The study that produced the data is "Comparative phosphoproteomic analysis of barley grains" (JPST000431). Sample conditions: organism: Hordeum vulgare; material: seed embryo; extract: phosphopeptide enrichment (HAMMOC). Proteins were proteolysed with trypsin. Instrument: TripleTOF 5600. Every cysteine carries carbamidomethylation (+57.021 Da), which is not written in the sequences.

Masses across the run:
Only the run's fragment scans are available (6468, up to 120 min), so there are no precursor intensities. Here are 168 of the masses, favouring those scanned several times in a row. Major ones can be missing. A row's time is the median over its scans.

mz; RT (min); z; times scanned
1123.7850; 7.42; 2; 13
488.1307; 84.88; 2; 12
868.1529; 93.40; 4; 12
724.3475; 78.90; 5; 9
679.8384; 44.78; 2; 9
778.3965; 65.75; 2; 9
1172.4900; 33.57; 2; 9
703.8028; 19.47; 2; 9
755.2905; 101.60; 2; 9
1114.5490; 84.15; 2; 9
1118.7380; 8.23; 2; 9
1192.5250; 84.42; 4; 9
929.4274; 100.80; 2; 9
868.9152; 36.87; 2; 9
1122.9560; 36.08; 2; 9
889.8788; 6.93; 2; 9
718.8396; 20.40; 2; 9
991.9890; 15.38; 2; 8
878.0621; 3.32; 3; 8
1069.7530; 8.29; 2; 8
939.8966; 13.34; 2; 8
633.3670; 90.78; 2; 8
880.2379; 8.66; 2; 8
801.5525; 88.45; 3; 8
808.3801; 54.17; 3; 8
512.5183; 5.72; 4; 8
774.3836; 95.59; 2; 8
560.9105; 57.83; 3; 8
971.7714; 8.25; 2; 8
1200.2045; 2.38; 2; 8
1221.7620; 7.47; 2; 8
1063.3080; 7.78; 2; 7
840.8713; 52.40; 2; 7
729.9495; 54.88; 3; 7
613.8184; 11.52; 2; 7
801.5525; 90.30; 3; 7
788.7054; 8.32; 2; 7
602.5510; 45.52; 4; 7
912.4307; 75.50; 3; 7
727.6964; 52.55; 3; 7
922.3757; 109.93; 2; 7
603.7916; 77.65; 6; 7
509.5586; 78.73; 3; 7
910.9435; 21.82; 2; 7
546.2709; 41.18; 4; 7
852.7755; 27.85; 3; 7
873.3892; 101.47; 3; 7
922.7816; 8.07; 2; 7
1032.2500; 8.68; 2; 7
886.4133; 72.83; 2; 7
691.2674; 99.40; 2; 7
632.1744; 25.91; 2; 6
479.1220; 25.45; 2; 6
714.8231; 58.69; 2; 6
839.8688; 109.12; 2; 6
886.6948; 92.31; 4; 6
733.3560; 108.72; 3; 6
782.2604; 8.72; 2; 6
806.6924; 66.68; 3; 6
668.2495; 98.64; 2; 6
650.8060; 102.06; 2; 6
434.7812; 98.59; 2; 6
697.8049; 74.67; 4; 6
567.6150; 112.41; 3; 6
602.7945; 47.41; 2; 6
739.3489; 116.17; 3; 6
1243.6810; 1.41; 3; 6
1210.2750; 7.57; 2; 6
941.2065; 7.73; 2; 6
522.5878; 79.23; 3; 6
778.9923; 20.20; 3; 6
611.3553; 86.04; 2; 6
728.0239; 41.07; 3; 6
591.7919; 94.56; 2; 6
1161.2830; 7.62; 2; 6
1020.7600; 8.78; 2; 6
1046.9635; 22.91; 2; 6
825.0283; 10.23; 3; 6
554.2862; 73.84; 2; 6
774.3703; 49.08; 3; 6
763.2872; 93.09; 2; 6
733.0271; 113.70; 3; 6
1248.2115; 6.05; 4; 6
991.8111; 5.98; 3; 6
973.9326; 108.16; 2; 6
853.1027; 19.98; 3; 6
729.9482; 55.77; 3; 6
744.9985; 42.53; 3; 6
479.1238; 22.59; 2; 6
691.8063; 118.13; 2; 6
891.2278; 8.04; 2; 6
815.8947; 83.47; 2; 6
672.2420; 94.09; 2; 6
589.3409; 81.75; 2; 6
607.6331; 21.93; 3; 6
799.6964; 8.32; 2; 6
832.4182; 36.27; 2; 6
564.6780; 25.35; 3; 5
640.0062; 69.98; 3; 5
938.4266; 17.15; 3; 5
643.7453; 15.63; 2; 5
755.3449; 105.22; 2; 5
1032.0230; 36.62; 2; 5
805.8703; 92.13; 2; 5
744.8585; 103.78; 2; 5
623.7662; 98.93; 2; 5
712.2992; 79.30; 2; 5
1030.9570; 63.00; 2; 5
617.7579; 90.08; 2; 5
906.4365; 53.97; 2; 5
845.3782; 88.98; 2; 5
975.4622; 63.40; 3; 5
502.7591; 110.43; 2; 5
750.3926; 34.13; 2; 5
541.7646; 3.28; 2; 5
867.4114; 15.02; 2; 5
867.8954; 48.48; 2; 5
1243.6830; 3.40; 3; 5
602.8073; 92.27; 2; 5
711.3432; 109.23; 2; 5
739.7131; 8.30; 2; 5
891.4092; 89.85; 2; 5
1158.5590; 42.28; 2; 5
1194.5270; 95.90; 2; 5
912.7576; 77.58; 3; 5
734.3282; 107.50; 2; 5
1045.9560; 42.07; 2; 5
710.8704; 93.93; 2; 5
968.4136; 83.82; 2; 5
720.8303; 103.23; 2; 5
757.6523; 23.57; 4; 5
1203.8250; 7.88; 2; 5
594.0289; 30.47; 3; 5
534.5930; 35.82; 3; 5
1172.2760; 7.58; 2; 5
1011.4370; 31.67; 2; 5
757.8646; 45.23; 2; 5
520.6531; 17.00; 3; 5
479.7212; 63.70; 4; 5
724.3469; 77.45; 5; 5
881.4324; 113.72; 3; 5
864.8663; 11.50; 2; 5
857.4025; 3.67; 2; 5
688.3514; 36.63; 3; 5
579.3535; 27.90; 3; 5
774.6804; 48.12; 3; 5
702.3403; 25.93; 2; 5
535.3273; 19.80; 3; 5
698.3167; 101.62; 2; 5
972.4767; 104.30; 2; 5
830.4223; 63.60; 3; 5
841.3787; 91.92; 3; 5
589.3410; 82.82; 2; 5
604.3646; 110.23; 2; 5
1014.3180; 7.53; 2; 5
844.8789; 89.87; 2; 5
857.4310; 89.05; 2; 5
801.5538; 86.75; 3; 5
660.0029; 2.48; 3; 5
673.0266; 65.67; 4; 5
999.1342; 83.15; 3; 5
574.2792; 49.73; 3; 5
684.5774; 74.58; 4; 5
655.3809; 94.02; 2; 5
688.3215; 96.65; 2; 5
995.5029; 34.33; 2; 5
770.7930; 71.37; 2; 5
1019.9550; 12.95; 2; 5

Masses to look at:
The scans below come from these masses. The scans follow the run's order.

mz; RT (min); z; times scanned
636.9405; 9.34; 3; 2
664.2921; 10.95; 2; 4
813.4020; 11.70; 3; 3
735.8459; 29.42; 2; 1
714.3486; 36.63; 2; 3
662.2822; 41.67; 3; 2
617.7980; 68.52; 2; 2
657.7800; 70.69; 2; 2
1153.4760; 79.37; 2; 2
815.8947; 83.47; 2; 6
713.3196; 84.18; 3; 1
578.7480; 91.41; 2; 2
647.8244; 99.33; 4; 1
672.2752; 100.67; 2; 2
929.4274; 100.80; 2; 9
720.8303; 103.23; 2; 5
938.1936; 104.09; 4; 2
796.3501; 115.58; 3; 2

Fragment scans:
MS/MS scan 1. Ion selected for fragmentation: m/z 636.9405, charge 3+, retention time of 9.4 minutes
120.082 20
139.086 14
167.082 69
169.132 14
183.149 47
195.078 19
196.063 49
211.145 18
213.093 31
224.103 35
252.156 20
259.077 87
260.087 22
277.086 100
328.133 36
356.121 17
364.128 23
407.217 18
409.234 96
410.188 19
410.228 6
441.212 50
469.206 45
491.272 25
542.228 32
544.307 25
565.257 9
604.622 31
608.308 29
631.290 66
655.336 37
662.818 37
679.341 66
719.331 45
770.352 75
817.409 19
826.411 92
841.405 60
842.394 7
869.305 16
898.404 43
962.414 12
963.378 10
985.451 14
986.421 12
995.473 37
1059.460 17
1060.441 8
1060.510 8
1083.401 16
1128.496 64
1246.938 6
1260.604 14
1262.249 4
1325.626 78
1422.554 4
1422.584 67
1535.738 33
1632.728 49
Ions assigned: {"y3": 409.234, "y5": 719.331, "y8": 962.414, "y9": 1059.460, "y12": 1422.584, "y14": 1632.728, "b2": 277.086, "y5-CH4SO": 655.336, "y9-CH4SO": 995.473, "y10-H3PO4": 1128.496, "y15-H3PO4(2+)": 841.405, "b2-H2O": 259.077, "int. PVS(+79.97)": 364.128}
Candidates:
1. EM(+15.99)PLPVS(+79.97)PGADYM(+15.99)PHR - 99%

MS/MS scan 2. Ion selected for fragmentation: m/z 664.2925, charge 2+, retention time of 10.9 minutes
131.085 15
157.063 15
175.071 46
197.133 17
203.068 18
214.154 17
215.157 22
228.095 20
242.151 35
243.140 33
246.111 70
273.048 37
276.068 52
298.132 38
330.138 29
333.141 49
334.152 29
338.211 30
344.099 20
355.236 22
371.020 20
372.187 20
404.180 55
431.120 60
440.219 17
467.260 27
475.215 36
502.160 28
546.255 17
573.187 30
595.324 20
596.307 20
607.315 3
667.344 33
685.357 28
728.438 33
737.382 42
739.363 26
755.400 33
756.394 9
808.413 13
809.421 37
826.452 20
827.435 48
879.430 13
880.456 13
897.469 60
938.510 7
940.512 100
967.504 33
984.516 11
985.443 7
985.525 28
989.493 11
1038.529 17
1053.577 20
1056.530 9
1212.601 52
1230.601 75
Ions assigned: {"y2": 273.048, "y4": 431.120, "y5": 502.160, "y6": 573.187, "b2": 242.151, "b3": 355.236, "b7": 755.400, "b9": 897.469, "b10": 984.516, "y2-H3PO4": 175.071, "y3-H3PO4": 246.111, "y4-H3PO4": 333.141, "y5-H3PO4": 404.180, "y6-H3PO4": 475.215, "y7-H3PO4": 546.255, "b3-NH3": 338.211, "b4-NH3": 467.260, "b5-NH3": 596.307, "b6-NH3": 667.344, "b7-H2O": 737.382, "b8-H2O": 808.413, "b8-NH3": 809.421, "b9-NH3": 880.456, "b11-NH3": 1038.529, "a2": 214.154}
Candidates:
1. QLLEEAAAASAS(+79.97)S - 80%
2. QLLEEAAAASASS(+79.97) - 20%
Positional isomers that this scan does not fully resolve.

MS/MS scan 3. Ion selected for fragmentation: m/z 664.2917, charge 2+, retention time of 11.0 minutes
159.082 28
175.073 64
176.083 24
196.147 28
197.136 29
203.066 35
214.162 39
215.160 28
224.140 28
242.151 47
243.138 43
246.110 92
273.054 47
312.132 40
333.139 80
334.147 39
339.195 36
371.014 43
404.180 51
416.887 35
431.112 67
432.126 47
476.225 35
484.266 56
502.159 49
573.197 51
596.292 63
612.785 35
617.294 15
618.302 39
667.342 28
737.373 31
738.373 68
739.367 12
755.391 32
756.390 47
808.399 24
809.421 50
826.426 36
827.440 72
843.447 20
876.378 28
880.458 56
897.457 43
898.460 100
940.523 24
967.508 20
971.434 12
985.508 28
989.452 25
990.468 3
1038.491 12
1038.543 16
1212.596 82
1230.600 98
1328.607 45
Ions assigned: {"y4": 431.112, "y5": 502.159, "y6": 573.197, "b2": 242.151, "b7": 755.391, "b8": 826.426, "b9": 897.457, "y2-H3PO4": 175.073, "y3-H3PO4": 246.110, "y4-H3PO4": 333.139, "y5-H3PO4": 404.180, "y8-H3PO4": 617.294, "b2-H2O": 224.140, "b5-NH3": 596.292, "b6-NH3": 667.342, "b7-H2O": 737.373, "b7-NH3": 738.373, "b9-NH3": 880.458, "b11-NH3": 1038.491}
Candidates:
1. QLLEEAAAASAS(+79.97)S - 55%
2. QLLEEAAAASASS(+79.97) - 35%
3. QLLEEAAAAS(+79.97)ASS - 5%
Positional isomers that this scan does not fully resolve.

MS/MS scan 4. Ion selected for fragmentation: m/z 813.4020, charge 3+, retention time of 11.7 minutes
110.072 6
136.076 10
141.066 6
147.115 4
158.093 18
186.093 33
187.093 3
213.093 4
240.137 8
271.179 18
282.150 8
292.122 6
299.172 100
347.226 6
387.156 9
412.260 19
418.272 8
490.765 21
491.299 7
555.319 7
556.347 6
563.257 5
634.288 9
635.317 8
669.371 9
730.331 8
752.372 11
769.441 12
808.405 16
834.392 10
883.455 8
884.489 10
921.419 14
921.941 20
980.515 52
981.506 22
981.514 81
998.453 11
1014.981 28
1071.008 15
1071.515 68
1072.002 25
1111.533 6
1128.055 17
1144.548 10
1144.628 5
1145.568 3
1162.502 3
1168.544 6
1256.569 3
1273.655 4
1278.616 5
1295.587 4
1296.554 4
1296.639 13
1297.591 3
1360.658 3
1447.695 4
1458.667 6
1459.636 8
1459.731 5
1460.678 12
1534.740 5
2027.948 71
Ions assigned: {"y1": 147.115, "y3": 347.226, "y4": 418.272, "y5": 555.319, "y6": 669.371, "y8": 883.455, "y9": 980.515, "y9(2+)": 490.765, "b3": 299.172, "b4": 412.260, "b12": 1295.587, "b13": 1458.667, "b3-NH3": 282.150, "b7-NH3": 752.372, "a2": 158.093, "a3": 271.179, "int. PDVNH": 563.257, "immonium H": 110.072, "immonium Y": 136.076}
Candidates:
1. NAIIWGNHSSSQYPDVNHATVK - 90%

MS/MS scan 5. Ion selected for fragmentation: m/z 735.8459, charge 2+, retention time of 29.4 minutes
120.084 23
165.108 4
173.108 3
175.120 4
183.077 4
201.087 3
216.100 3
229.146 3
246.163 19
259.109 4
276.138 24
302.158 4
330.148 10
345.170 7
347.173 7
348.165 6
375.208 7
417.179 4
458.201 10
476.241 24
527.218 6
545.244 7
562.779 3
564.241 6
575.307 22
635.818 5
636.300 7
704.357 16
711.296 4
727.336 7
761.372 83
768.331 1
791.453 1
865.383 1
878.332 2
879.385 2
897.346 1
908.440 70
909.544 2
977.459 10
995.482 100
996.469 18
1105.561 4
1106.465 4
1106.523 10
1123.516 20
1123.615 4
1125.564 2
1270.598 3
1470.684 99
Ions assigned: {"y1": 175.120, "y4": 476.241, "y5": 575.307, "y6": 704.357, "y7": 761.372, "y8": 908.440, "y9": 995.482, "y10": 1123.516, "y11": 1270.598, "y11(2+)": 635.818, "b2": 201.087, "y9-H2O": 977.459, "y10-NH3": 1106.523, "b2-H2O": 183.077, "b3-H2O": 330.148, "b4-H2O": 458.201, "b5-H2O": 545.244, "prec-NH3(2+)": 727.336, "prec": 1470.684}
Candidates:
1. EAFQSFGEVTEAR - 99%

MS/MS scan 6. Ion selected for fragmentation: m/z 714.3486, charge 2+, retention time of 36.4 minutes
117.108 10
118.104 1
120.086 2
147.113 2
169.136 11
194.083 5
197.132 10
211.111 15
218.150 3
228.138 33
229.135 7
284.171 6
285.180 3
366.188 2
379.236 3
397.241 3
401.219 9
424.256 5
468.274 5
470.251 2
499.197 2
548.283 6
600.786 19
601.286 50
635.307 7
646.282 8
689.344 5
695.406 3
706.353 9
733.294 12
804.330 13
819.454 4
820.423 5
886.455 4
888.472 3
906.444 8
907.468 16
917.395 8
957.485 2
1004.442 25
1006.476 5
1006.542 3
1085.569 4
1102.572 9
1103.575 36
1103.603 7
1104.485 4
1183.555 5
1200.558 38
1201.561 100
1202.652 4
Ions assigned: {"y1": 147.113, "y2": 218.150, "y4": 499.197, "y6": 733.294, "y7": 804.330, "y8": 917.395, "y9": 1004.442, "y11": 1200.558, "y11(2+)": 600.786, "b2": 228.138, "b4": 424.256, "b7": 695.406, "y4-H3PO4": 401.219, "y5-H3PO4": 548.283, "y6-H3PO4": 635.307, "y7-H3PO4": 706.353, "y11-H3PO4": 1102.572, "y11-NH3": 1183.555, "b2-NH3": 211.111, "int. PVSL": 397.241}
Candidates:
1. VQPVSLASFNS(+79.97)AK - 99%

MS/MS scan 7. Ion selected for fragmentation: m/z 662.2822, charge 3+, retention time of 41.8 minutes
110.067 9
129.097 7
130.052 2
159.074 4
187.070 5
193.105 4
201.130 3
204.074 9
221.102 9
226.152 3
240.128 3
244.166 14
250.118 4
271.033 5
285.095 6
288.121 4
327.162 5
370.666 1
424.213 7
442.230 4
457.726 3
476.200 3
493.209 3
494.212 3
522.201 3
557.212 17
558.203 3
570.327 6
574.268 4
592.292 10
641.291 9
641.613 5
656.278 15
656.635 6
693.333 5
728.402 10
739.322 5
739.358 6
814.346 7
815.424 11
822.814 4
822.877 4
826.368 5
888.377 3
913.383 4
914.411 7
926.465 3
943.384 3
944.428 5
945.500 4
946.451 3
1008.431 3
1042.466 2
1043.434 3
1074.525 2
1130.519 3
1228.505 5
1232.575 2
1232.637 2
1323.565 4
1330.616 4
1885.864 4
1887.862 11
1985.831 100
Ions assigned: {"y2": 244.166, "y7": 826.368, "y11": 1228.505, "b5": 557.212, "b6": 656.278, "b8": 814.346, "b9": 943.384, "y4-H3PO4": 442.230, "y4-H2O": 522.201, "y5-H3PO4": 570.327, "y7-H3PO4": 728.402, "y8-H3PO4": 815.424, "y11-H3PO4": 1130.519, "b2-CH4SO": 221.102, "b7-CH4SO": 693.333, "b7-H2O": 739.322, "b10-CH4SO": 1008.431, "int. TGE": 288.121}
Candidates:
1. HM(+15.99)TNGVTGEESSAKES(+79.97)PK - 98%

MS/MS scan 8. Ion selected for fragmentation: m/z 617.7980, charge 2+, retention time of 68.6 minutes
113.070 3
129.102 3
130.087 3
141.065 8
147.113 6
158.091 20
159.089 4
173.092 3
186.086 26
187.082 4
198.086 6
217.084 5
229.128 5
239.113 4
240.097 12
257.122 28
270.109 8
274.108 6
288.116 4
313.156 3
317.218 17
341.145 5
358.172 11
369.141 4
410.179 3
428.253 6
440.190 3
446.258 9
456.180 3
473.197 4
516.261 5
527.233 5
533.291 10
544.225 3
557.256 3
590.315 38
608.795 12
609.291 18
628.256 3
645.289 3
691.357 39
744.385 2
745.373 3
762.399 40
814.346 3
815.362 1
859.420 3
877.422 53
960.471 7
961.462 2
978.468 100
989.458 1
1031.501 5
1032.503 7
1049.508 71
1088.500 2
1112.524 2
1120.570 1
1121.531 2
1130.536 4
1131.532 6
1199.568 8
Ions assigned: {"y1": 147.113, "y3": 317.218, "y4": 446.258, "y5": 533.291, "y6": 590.315, "y7": 691.357, "y8": 762.399, "y9": 877.422, "y10": 978.468, "y11": 1049.508, "y12": 1120.570, "b2": 186.086, "b3": 257.122, "b4": 358.172, "b5": 473.197, "b7": 645.289, "b12": 1088.500, "y1-H2O": 129.102, "y1-NH3": 130.087, "y4-H2O": 428.253, "y5-NH3": 516.261, "y8-H2O": 744.385, "y8-NH3": 745.373, "y9-H2O": 859.420, "y10-H2O": 960.471, "y10-NH3": 961.462, "y11-H2O": 1031.501, "y11-NH3": 1032.503, "b3-H2O": 239.113, "b3-NH3": 240.097, "b4-NH3": 341.145, "b5-NH3": 456.180, "b7-NH3": 628.256, "a2": 158.091, "a3": 229.128, "prec-H2O(2+)": 608.795, "prec-NH3(2+)": 609.291, "int. AT": 173.092, "int. ATD-H2O": 270.109, "int. ATD": 288.116}
Candidates:
1. NAATDATGSEGLK - 99%

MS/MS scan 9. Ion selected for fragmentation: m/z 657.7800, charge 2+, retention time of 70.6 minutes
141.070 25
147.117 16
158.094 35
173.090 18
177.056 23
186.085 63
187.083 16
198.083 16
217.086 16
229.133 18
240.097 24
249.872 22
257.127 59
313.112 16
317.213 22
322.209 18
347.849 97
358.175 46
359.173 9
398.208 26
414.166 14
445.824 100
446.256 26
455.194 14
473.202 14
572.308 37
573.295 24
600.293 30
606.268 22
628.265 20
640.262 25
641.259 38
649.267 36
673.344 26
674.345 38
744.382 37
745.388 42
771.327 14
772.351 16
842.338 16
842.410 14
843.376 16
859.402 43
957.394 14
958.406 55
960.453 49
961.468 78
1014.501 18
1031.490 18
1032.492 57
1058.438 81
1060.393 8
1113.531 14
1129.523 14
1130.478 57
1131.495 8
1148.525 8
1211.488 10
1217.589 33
Against scan 8, this peptide measures about 79.96 Da heavier. Shared peaks include that scan's b2, b3, b4, b5, y3 and y4. Shifted by that mass: scan 8's y7 to 771.327, y9 to 957.394, y10 to 1058.438.
Ions assigned: {"y3": 317.213, "y4": 446.256, "y7": 771.327, "y9": 957.394, "y10": 1058.438, "b2": 186.085, "b3": 257.127, "b4": 358.175, "b5": 473.202, "y6-H3PO4": 572.308, "y7-H3PO4": 673.344, "y8-H3PO4": 744.382, "y9-H3PO4": 859.402, "y10-H3PO4": 960.453, "y11-H3PO4": 1031.490, "b3-NH3": 240.097, "b5-H2O": 455.194, "b7-NH3": 628.265, "a2": 158.094, "a3": 229.133, "prec-NH3(2+)": 649.267}
Candidates:
1. NAATDATGS(+79.97)EGLK - 90%
2. NAATDAT(+79.97)GSEGLK - 10%
Positional isomers that this scan does not fully resolve.

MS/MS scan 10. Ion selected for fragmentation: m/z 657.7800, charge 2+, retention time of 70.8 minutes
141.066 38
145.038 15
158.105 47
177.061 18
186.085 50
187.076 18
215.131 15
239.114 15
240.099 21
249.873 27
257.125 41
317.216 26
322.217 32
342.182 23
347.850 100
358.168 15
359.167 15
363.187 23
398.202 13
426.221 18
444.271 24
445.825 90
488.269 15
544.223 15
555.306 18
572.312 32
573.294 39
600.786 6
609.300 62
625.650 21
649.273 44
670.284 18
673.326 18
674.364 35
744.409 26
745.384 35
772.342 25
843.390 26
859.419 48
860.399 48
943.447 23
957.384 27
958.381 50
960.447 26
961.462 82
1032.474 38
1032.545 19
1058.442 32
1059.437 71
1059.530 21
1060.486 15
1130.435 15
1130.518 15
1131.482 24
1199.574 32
The same precursor as scan 9 and at about the same time. Shared peaks include that scan's b2, b3, b4, y3, y9 and y10.
Ions assigned: {"y3": 317.216, "y6": 670.284, "y9": 957.384, "y10": 1058.442, "b2": 186.085, "b3": 257.125, "b4": 358.168, "b6": 544.223, "y6-H3PO4": 572.312, "y9-H3PO4": 859.419, "y10-H3PO4": 960.447, "b3-H2O": 239.114, "b3-NH3": 240.099, "prec-NH3(2+)": 649.273}
Candidates:
1. NAATDATGS(+79.97)EGLK - 55%
2. NAATDAT(+79.97)GSEGLK - 35%
Positional isomers that this scan does not fully resolve.

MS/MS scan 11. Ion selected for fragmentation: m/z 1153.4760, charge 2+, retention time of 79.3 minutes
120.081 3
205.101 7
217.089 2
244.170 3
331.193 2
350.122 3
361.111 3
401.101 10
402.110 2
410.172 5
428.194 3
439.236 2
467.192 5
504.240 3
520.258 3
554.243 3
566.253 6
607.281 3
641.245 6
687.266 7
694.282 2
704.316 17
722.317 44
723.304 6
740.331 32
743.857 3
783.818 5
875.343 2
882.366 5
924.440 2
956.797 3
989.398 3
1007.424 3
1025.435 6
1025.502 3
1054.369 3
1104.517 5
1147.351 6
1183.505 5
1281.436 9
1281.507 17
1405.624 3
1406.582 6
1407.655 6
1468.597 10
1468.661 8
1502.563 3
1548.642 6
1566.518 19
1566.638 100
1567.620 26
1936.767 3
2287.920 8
Ions assigned: {"y10": 1281.507, "y13": 1566.638, "y13(2+)": 783.818, "b2": 205.101, "b4": 467.192, "b6": 641.245, "b7": 740.331, "y10-H3PO4": 1183.505, "y13-H3PO4": 1468.661, "y13-H2O": 1548.642, "b7-H2O": 722.317, "b11-H2O": 1104.517, "b18-H3PO4": 1936.767, "int. SFS(+79.97)": 402.110, "int. FFD": 410.172, "immonium F": 120.081}
Candidates:
1. GFFDSSVPSTPM(+15.99)YNSSFS(+79.97)PR - 65%
2. GFFDSSVPSTPM(+15.99)YNSS(+79.97)FSPR - 15%
3. GFFDSSVPSTPM(+15.99)YNS(+79.97)SFSPR - 10%
Positional isomers that this scan does not fully resolve.

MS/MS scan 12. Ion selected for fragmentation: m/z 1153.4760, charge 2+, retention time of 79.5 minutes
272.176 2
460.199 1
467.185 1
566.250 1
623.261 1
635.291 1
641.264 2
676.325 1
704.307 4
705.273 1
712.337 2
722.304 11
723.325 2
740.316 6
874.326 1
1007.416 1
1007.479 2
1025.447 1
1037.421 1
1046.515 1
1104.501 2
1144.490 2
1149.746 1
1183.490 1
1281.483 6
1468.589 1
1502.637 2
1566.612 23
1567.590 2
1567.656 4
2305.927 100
Ions assigned: {"y7": 874.326, "y10": 1281.483, "y13": 1566.612, "b4": 467.185, "b7": 740.316, "b10": 1025.447, "y10-H3PO4": 1183.490, "b7-H2O": 722.304, "b11-H2O": 1104.501, "prec": 2305.927}
Candidates:
1. GFFDSSVPSTPM(+15.99)YNSSFS(+79.97)PR - 65%
2. GFFDSSVPSTPM(+15.99)YNSS(+79.97)FSPR - 15%
3. GFFDSSVPSTPM(+15.99)YNS(+79.97)SFSPR - 10%
Positional isomers that this scan does not fully resolve.

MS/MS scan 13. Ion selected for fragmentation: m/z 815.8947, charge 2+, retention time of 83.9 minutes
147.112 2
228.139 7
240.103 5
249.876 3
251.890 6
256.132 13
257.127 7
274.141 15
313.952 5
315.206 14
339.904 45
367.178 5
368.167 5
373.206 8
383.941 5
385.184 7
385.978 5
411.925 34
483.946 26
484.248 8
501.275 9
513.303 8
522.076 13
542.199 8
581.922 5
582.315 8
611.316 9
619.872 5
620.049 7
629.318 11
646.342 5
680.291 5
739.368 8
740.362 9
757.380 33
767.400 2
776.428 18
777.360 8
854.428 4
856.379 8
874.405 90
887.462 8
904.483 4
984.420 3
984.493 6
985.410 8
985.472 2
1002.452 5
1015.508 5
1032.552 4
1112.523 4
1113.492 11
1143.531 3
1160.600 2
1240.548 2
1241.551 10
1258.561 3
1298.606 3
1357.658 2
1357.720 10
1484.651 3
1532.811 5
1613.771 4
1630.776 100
Ions assigned: {"y1": 147.112, "y3": 315.206, "y5": 513.303, "y6": 680.291, "y7": 777.360, "y8": 874.405, "y9": 1002.452, "y11": 1258.561, "y12": 1357.658, "b3": 274.141, "b4": 373.206, "b5": 501.275, "b6": 629.318, "b7": 757.380, "b8": 854.428, "b14": 1484.651, "y6-H3PO4": 582.315, "y8-H3PO4": 776.428, "y8-H2O": 856.379, "y9-H3PO4": 904.483, "y10-H3PO4": 1032.552, "y10-H2O": 1112.523, "y10-NH3": 1113.492, "y11-H3PO4": 1160.600, "y11-H2O": 1240.548, "y11-NH3": 1241.551, "b3-H2O": 256.132, "b5-NH3": 484.248, "b6-H2O": 611.316, "b7-H2O": 739.368, "b7-NH3": 740.362, "prec": 1630.776, "int. QQQ": 385.184}
Candidates:
1. SSVVQQQPPS(+79.97)PTPAK - 95%

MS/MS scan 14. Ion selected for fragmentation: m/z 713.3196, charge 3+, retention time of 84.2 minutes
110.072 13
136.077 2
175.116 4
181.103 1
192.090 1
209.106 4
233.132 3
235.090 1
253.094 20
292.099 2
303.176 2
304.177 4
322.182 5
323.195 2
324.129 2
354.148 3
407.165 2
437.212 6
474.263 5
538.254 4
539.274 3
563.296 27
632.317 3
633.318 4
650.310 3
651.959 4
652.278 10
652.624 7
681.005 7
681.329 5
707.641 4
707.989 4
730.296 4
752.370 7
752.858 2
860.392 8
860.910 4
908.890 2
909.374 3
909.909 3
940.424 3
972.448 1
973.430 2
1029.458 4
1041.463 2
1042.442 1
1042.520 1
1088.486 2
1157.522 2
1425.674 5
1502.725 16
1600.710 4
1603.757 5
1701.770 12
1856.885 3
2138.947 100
Ions assigned: {"y1": 175.116, "y2": 303.176, "y4": 563.296, "y5": 730.296, "y13": 1600.710, "y14": 1701.770, "y15(2+)": 908.890, "b3": 322.182, "b4": 437.212, "b5": 538.254, "y5-H3PO4": 632.317, "y9-H3PO4": 1029.458, "y13-H3PO4": 1502.725, "y14-H3PO4": 1603.757, "b3-H2O": 304.177, "b16-H2O(2+)": 909.374, "b17-H2O(2+)": 973.430, "prec-NH3(3+)": 707.641, "int. AHD": 324.129, "immonium H": 110.072, "immonium Y": 136.077}
Candidates:
1. LAHDTPYGRPANDS(+79.97)PYQR - 90%

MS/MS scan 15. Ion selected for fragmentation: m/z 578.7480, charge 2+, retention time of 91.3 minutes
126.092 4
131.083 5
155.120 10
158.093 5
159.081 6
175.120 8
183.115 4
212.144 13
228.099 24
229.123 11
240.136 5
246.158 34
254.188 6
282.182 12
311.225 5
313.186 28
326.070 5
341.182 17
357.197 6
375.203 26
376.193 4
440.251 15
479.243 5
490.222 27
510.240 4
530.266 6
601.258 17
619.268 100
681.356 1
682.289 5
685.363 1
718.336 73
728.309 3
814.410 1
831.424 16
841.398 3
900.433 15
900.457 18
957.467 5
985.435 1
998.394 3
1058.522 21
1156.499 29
Ions assigned: {"y1": 175.120, "y2": 246.158, "y3": 375.203, "y4": 490.222, "y5": 619.268, "y6": 718.336, "y7": 831.424, "b3": 326.070, "y1-NH3": 158.093, "y5-H2O": 601.258, "y7-NH3": 814.410, "y8-H3PO4": 900.433, "y9-H3PO4": 957.467, "y9-H3PO4(2+)": 479.243, "b3-H3PO4": 228.099, "b4-H3PO4": 341.182, "b5-H3PO4": 440.251, "a2": 131.083}
Candidates:
1. TGS(+79.97)LVEDEAR - 99%

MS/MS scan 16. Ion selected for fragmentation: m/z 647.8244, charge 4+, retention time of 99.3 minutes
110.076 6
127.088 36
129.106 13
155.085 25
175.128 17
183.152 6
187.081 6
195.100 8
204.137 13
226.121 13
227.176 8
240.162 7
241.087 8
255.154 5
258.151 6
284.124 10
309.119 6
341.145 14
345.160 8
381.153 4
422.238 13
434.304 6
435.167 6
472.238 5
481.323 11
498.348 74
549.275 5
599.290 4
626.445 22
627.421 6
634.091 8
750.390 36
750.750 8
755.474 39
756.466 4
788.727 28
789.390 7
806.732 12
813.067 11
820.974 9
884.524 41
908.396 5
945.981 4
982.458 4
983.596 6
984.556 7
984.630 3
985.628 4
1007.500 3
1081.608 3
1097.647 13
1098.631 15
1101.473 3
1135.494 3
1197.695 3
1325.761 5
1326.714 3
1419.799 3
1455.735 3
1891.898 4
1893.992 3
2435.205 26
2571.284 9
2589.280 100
Ions assigned: {"y4": 498.348, "y5": 626.445, "y6": 755.474, "y7": 884.524, "y8": 983.596, "y9": 1097.647, "y11": 1325.761, "b2": 155.085, "b3": 226.121, "b4": 341.145, "y4-NH3": 481.323, "b19-H2O(2+)": 908.396, "a2": 127.088, "int. PAD": 284.124, "int. EGGH": 381.153}
Candidates:
1. GPADGGNEGGHGKEEVNVEEKPLLR - 90%

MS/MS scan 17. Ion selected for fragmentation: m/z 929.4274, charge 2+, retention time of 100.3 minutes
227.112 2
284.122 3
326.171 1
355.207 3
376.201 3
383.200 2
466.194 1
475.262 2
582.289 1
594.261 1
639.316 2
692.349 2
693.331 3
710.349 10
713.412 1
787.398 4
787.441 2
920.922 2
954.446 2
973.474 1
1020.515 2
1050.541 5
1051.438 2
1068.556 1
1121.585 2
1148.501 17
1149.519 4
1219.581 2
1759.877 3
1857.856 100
Ions assigned: {"y3": 376.201, "y4": 475.262, "y7": 787.398, "y9": 1051.438, "y10": 1148.501, "b3": 284.122, "b4": 383.200, "b6": 639.316, "b7": 710.349, "y10-H3PO4": 1050.541, "y11-H3PO4": 1121.585, "b7-H2O": 692.349, "b7-NH3": 693.331, "b10-H3PO4": 973.474, "prec-NH3(2+)": 920.922, "prec": 1857.856, "int. PEV": 326.171, "int. PEVQQ": 582.289}
Candidates:
1. GPEVQQAPPS(+79.97)PSQVSNR - 95%

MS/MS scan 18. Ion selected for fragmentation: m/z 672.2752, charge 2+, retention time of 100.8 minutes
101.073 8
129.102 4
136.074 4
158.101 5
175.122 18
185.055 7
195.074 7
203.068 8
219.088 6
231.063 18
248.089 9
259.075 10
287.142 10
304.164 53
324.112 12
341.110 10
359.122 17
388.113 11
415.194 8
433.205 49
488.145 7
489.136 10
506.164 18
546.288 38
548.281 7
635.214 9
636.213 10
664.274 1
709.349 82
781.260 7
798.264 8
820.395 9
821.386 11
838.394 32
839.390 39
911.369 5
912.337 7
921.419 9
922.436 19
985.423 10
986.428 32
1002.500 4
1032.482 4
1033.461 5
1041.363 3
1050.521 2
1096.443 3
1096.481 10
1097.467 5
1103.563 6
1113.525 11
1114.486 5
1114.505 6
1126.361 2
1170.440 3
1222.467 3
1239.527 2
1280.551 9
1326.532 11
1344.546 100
Ions assigned: {"y1": 175.122, "y2": 304.164, "y3": 433.205, "y4": 546.288, "y5": 709.349, "y6": 838.394, "y7": 985.423, "b2": 231.063, "b3": 359.122, "b4": 506.164, "b6": 798.264, "y3-H2O": 415.194, "y6-H2O": 820.395, "y8-NH3": 1096.443, "b3-H2O": 341.110, "b4-H2O": 488.145, "b4-NH3": 489.136, "a2": 203.068, "immonium Y": 136.074}
Candidates:
1. DDQM(+15.99)EYLEER - 99%

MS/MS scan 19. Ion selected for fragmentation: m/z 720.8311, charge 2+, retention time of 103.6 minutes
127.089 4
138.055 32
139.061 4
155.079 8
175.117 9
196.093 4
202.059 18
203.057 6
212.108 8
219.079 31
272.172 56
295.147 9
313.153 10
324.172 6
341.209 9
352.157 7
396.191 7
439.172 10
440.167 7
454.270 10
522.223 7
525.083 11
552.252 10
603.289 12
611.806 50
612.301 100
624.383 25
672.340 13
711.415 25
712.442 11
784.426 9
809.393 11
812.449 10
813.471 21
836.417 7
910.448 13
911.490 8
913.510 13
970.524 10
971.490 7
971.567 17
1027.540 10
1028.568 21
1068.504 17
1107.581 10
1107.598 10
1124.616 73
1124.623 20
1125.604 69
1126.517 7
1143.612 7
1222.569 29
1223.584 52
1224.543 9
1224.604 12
Ions assigned: {"y1": 175.117, "y2": 272.172, "y3": 439.172, "y4": 552.252, "y7": 809.393, "y8": 910.448, "y10": 1068.504, "y12": 1222.569, "y12(2+)": 611.806, "b2": 219.079, "y4-H3PO4": 454.270, "y6-H3PO4": 624.383, "y7-H3PO4": 711.415, "y7-H2O(2+)": 396.191, "y8-H3PO4": 812.449, "y9-H3PO4": 913.510, "y10-H3PO4": 970.524, "y11-H3PO4": 1027.540, "y12-H3PO4": 1124.616, "y12-NH3(2+)": 603.289, "int. PGGT": 313.153}
Candidates:
1. AM(+15.99)PGGTTSGIIS(+79.97)PR - 99%

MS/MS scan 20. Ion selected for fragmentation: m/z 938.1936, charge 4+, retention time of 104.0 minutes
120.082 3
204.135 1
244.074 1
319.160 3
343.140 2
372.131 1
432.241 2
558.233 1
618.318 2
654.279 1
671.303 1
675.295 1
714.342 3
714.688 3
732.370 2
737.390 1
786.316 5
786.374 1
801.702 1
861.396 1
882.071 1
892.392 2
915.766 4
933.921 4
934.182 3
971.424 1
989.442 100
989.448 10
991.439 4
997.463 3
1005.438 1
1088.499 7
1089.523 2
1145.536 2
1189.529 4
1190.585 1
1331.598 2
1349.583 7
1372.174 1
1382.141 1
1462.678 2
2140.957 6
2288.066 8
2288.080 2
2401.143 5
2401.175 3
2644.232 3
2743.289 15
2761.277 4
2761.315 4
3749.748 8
Ions assigned: {"y2": 204.135, "y3": 319.160, "y4": 432.241, "y5": 618.318, "y6": 732.370, "y7": 892.392, "y8": 989.448, "y9": 1088.499, "y11": 1349.583, "y11(2+)": 675.295, "y12": 1462.678, "b20(2+)": 997.463, "b21(3+)": 714.342, "b22": 2288.080, "b23": 2401.175, "b25(2+)": 1331.598, "b26": 2761.315, "y8-H2O": 971.424, "b25-H2O": 2644.232, "b26-H2O": 2743.289, "b26-H2O(2+)": 1372.174, "prec-NH3(4+)": 933.921, "prec": 3749.748, "int. PCN": 372.131, "immonium F": 120.082}
Candidates:
1. HTKPGILSM(+15.99)ANAGPNTN(+0.98)GSQFFICTVPCNWLDGK - 50%
2. HTKPGILSM(+15.99)ANAGPN(+0.98)TNGSQFFICTVPCNWLDGK - 10%
3. HTKPGILSM(+15.99)AN(+0.98)AGPNTNGSQFFICTVPCNWLDGK - 10%
4. HTKPGILSM(+15.99)ANAGPNTNGSQ(+0.98)FFICTVPCNWLDGK - 5%
Positional isomers that this scan does not fully resolve.

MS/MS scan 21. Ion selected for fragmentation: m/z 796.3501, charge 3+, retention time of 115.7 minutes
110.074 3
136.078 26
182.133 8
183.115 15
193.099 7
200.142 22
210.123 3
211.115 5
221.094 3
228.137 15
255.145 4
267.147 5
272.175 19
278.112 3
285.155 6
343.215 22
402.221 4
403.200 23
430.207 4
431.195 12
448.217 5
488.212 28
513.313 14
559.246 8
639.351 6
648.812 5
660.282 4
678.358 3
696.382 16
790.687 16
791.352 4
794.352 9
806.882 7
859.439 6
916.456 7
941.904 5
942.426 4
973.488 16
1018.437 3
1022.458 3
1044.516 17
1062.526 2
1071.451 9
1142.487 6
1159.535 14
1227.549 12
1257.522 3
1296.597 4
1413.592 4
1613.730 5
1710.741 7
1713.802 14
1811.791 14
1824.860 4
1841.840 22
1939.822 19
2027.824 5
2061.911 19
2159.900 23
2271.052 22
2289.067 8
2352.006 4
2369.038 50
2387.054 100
Ions assigned: {"y2": 272.175, "y3": 343.215, "y5": 513.313, "y8": 794.352, "y11": 1071.451, "y12": 1142.487, "y13": 1257.522, "y18": 1710.741, "y19": 1811.791, "y20(2+)": 941.904, "y21": 1939.822, "y23": 2159.900, "b2": 228.137, "b3": 285.155, "b4": 448.217, "y2-NH3": 255.145, "y7-H3PO4": 639.351, "y8-H3PO4": 696.382, "y9-H3PO4": 859.439, "y10-H3PO4": 916.456, "y11-H3PO4": 973.488, "y12-H3PO4": 1044.516, "y13-H3PO4": 1159.535, "y14-H3PO4": 1296.597, "y14-H3PO4(2+)": 648.812, "y18-H3PO4(2+)": 806.882, "y19-H3PO4": 1713.802, "y21-H3PO4": 1841.840, "y23-H3PO4": 2061.911, "b2-H2O": 210.123, "b3-H2O": 267.147, "b4-H2O": 430.207, "b4-NH3": 431.195, "b5-NH3": 488.212, "b6-NH3": 559.246, "b13-H2O": 1227.549, "b16-NH3": 1413.592, "b22-NH3": 2027.824, "a2": 200.142, "prec-NH3(3+)": 790.687, "int. GYG": 278.112, "immonium H": 110.074, "immonium Y": 136.078}
Candidates:
1. QVGYGATGTGTHDAGGYGGS(+79.97)GIAPR - 99%

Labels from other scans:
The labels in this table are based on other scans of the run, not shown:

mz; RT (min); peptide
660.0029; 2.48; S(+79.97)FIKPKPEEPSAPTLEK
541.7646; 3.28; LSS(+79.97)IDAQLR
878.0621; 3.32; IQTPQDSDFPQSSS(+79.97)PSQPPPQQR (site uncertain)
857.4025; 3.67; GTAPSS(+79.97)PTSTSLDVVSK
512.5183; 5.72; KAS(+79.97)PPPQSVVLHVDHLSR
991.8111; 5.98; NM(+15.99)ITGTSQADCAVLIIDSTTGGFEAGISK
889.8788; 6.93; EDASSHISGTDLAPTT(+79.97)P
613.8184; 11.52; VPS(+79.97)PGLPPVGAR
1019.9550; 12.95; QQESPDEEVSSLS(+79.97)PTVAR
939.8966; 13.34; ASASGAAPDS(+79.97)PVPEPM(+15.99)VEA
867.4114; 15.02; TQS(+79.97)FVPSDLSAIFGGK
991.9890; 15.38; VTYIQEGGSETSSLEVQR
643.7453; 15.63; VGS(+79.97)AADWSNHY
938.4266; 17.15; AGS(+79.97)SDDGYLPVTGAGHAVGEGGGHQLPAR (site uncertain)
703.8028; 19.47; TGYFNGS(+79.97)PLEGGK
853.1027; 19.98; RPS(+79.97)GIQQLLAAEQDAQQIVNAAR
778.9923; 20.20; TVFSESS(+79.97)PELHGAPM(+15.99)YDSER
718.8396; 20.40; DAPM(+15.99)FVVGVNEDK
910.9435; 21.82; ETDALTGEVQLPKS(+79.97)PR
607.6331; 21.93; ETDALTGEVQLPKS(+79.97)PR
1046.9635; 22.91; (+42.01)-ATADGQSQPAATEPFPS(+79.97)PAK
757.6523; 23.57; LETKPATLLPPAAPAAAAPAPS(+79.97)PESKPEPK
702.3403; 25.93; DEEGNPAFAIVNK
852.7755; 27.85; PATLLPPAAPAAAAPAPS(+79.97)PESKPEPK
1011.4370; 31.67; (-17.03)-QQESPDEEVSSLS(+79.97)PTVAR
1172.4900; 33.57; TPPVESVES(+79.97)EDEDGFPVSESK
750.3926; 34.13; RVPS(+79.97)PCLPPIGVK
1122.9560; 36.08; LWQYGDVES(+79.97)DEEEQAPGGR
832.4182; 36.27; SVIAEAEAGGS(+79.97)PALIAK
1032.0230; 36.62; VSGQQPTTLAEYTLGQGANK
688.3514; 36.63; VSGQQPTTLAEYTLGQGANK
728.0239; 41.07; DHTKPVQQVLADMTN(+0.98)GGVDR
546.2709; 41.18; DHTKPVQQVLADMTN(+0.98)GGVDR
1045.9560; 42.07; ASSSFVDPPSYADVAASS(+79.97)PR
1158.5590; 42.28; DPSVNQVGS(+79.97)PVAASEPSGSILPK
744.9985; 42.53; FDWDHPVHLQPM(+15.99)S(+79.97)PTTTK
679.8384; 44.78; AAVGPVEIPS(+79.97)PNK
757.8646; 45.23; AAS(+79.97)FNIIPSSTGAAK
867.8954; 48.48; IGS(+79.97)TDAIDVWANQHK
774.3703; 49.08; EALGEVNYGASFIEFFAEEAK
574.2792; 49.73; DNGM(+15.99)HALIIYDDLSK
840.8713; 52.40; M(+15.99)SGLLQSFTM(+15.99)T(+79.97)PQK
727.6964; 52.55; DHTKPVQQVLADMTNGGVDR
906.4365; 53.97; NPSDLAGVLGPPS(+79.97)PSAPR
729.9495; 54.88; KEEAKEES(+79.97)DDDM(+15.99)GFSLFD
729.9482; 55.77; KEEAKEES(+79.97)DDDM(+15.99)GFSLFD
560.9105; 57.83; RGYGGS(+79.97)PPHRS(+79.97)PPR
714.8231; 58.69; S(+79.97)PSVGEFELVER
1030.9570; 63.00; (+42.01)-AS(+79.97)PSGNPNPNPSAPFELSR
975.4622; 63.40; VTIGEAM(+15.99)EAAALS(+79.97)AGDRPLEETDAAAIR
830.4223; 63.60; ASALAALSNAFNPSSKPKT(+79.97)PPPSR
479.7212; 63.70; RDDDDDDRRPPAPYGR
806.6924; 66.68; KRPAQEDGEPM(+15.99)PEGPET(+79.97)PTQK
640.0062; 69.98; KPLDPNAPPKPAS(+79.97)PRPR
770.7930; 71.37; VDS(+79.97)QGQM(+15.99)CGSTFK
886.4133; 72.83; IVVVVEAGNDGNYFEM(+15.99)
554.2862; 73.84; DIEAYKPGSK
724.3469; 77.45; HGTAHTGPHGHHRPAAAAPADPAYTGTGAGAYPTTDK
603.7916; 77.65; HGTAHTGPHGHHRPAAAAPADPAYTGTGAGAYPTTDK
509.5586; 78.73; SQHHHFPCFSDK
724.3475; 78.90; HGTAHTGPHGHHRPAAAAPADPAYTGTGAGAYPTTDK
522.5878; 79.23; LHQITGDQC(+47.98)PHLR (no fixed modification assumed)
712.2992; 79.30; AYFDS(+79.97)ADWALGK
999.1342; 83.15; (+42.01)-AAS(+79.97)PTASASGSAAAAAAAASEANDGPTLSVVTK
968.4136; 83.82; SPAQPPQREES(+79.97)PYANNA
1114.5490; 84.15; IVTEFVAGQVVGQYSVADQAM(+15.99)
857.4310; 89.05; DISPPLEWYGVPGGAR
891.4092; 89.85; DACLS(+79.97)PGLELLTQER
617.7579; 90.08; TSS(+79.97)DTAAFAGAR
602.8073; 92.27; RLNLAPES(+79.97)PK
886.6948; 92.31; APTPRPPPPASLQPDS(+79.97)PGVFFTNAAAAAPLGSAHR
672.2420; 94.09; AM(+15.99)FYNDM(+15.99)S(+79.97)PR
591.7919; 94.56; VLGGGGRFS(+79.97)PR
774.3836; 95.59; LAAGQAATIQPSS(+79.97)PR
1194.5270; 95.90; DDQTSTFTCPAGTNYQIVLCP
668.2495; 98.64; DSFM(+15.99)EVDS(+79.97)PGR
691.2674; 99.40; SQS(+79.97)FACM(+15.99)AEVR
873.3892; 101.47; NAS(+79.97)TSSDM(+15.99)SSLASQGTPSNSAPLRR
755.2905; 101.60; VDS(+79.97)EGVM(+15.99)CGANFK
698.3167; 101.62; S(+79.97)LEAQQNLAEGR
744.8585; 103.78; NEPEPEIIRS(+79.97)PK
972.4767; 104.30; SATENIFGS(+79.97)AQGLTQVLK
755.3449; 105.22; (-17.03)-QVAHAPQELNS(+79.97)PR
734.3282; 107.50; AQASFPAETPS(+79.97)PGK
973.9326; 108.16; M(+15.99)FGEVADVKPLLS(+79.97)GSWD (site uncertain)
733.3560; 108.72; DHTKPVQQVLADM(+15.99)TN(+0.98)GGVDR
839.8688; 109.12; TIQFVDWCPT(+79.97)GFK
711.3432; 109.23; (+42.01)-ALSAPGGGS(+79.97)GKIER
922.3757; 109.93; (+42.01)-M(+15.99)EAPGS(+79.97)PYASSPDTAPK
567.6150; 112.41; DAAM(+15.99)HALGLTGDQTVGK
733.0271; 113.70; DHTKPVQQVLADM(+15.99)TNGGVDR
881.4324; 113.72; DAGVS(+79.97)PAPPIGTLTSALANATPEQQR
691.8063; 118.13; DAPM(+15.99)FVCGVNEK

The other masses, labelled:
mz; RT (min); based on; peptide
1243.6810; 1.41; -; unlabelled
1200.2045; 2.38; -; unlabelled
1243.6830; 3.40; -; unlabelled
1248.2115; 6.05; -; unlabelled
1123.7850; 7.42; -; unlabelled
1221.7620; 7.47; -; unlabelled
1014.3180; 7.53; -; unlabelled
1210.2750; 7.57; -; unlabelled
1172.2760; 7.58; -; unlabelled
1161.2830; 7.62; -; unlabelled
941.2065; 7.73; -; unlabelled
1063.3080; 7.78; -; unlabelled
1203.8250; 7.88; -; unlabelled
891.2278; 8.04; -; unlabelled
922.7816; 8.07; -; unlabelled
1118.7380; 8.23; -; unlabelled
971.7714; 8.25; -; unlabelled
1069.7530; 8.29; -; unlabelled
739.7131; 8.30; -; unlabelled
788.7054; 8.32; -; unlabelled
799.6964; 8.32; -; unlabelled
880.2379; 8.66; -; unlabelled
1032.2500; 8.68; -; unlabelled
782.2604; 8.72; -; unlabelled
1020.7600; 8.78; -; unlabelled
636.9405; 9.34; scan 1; EM(+15.99)PLPVS(+79.97)PGADYM(+15.99)PHR
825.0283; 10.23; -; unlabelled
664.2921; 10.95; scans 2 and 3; QLLEEAAAASAS(+79.97)S (site uncertain)
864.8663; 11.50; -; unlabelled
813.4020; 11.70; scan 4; NAIIWGNHSSSQYPDVNHATVK
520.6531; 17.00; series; likely a PEG-type polymer or detergent, in a series 44.026 Da apart in neutral mass
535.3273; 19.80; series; likely a PEG-type polymer or detergent, in a series 44.026 Da apart in neutral mass
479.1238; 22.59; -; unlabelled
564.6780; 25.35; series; likely a PEG-type polymer or detergent, in a series 44.026 Da apart in neutral mass
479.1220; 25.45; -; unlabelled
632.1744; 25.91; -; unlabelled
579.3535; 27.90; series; likely a PEG-type polymer or detergent, in a series 44.026 Da apart in neutral mass
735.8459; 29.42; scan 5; EAFQSFGEVTEAR
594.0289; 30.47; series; likely a PEG-type polymer or detergent, in a series 44.026 Da apart in neutral mass
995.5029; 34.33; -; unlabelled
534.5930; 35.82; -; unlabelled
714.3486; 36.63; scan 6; VQPVSLASFNS(+79.97)AK
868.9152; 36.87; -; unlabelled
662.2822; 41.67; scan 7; HM(+15.99)TNGVTGEESSAKES(+79.97)PK
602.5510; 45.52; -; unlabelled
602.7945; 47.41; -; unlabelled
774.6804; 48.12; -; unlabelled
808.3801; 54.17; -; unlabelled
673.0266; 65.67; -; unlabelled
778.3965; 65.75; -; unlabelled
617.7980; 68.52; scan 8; NAATDATGSEGLK
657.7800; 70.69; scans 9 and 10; NAATDATGS(+79.97)EGLK (site uncertain)
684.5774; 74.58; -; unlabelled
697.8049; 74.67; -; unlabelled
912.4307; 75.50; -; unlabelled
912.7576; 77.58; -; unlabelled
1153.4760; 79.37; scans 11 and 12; GFFDSSVPSTPM(+15.99)YNSSFS(+79.97)PR (site uncertain)
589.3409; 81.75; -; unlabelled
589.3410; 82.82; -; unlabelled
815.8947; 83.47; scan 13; SSVVQQQPPS(+79.97)PTPAK
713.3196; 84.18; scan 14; LAHDTPYGRPANDS(+79.97)PYQR
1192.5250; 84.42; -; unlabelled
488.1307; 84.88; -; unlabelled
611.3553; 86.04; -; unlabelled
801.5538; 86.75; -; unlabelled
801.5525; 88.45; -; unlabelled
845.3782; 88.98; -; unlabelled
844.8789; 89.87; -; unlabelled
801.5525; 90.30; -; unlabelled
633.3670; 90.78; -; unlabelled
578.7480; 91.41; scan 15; TGS(+79.97)LVEDEAR
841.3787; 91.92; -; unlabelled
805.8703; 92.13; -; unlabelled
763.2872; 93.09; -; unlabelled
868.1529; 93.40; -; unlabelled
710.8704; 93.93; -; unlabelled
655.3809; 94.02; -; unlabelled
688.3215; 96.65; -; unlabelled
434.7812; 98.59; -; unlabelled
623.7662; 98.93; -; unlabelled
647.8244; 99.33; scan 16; GPADGGNEGGHGKEEVNVEEKPLLR
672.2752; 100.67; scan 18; DDQM(+15.99)EYLEER
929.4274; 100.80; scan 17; GPEVQQAPPS(+79.97)PSQVSNR
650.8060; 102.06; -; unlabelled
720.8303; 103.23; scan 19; AM(+15.99)PGGTTSGIIS(+79.97)PR
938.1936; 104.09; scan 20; HTKPGILSM(+15.99)ANAGPNTN(+0.98)GSQFFICTVPCNWLDGK (only a guess)
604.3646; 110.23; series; likely a PEG-type polymer or detergent, in a series 44.026 Da apart in neutral mass
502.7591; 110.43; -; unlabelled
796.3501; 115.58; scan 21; QVGYGATGTGTHDAGGYGGS(+79.97)GIAPR
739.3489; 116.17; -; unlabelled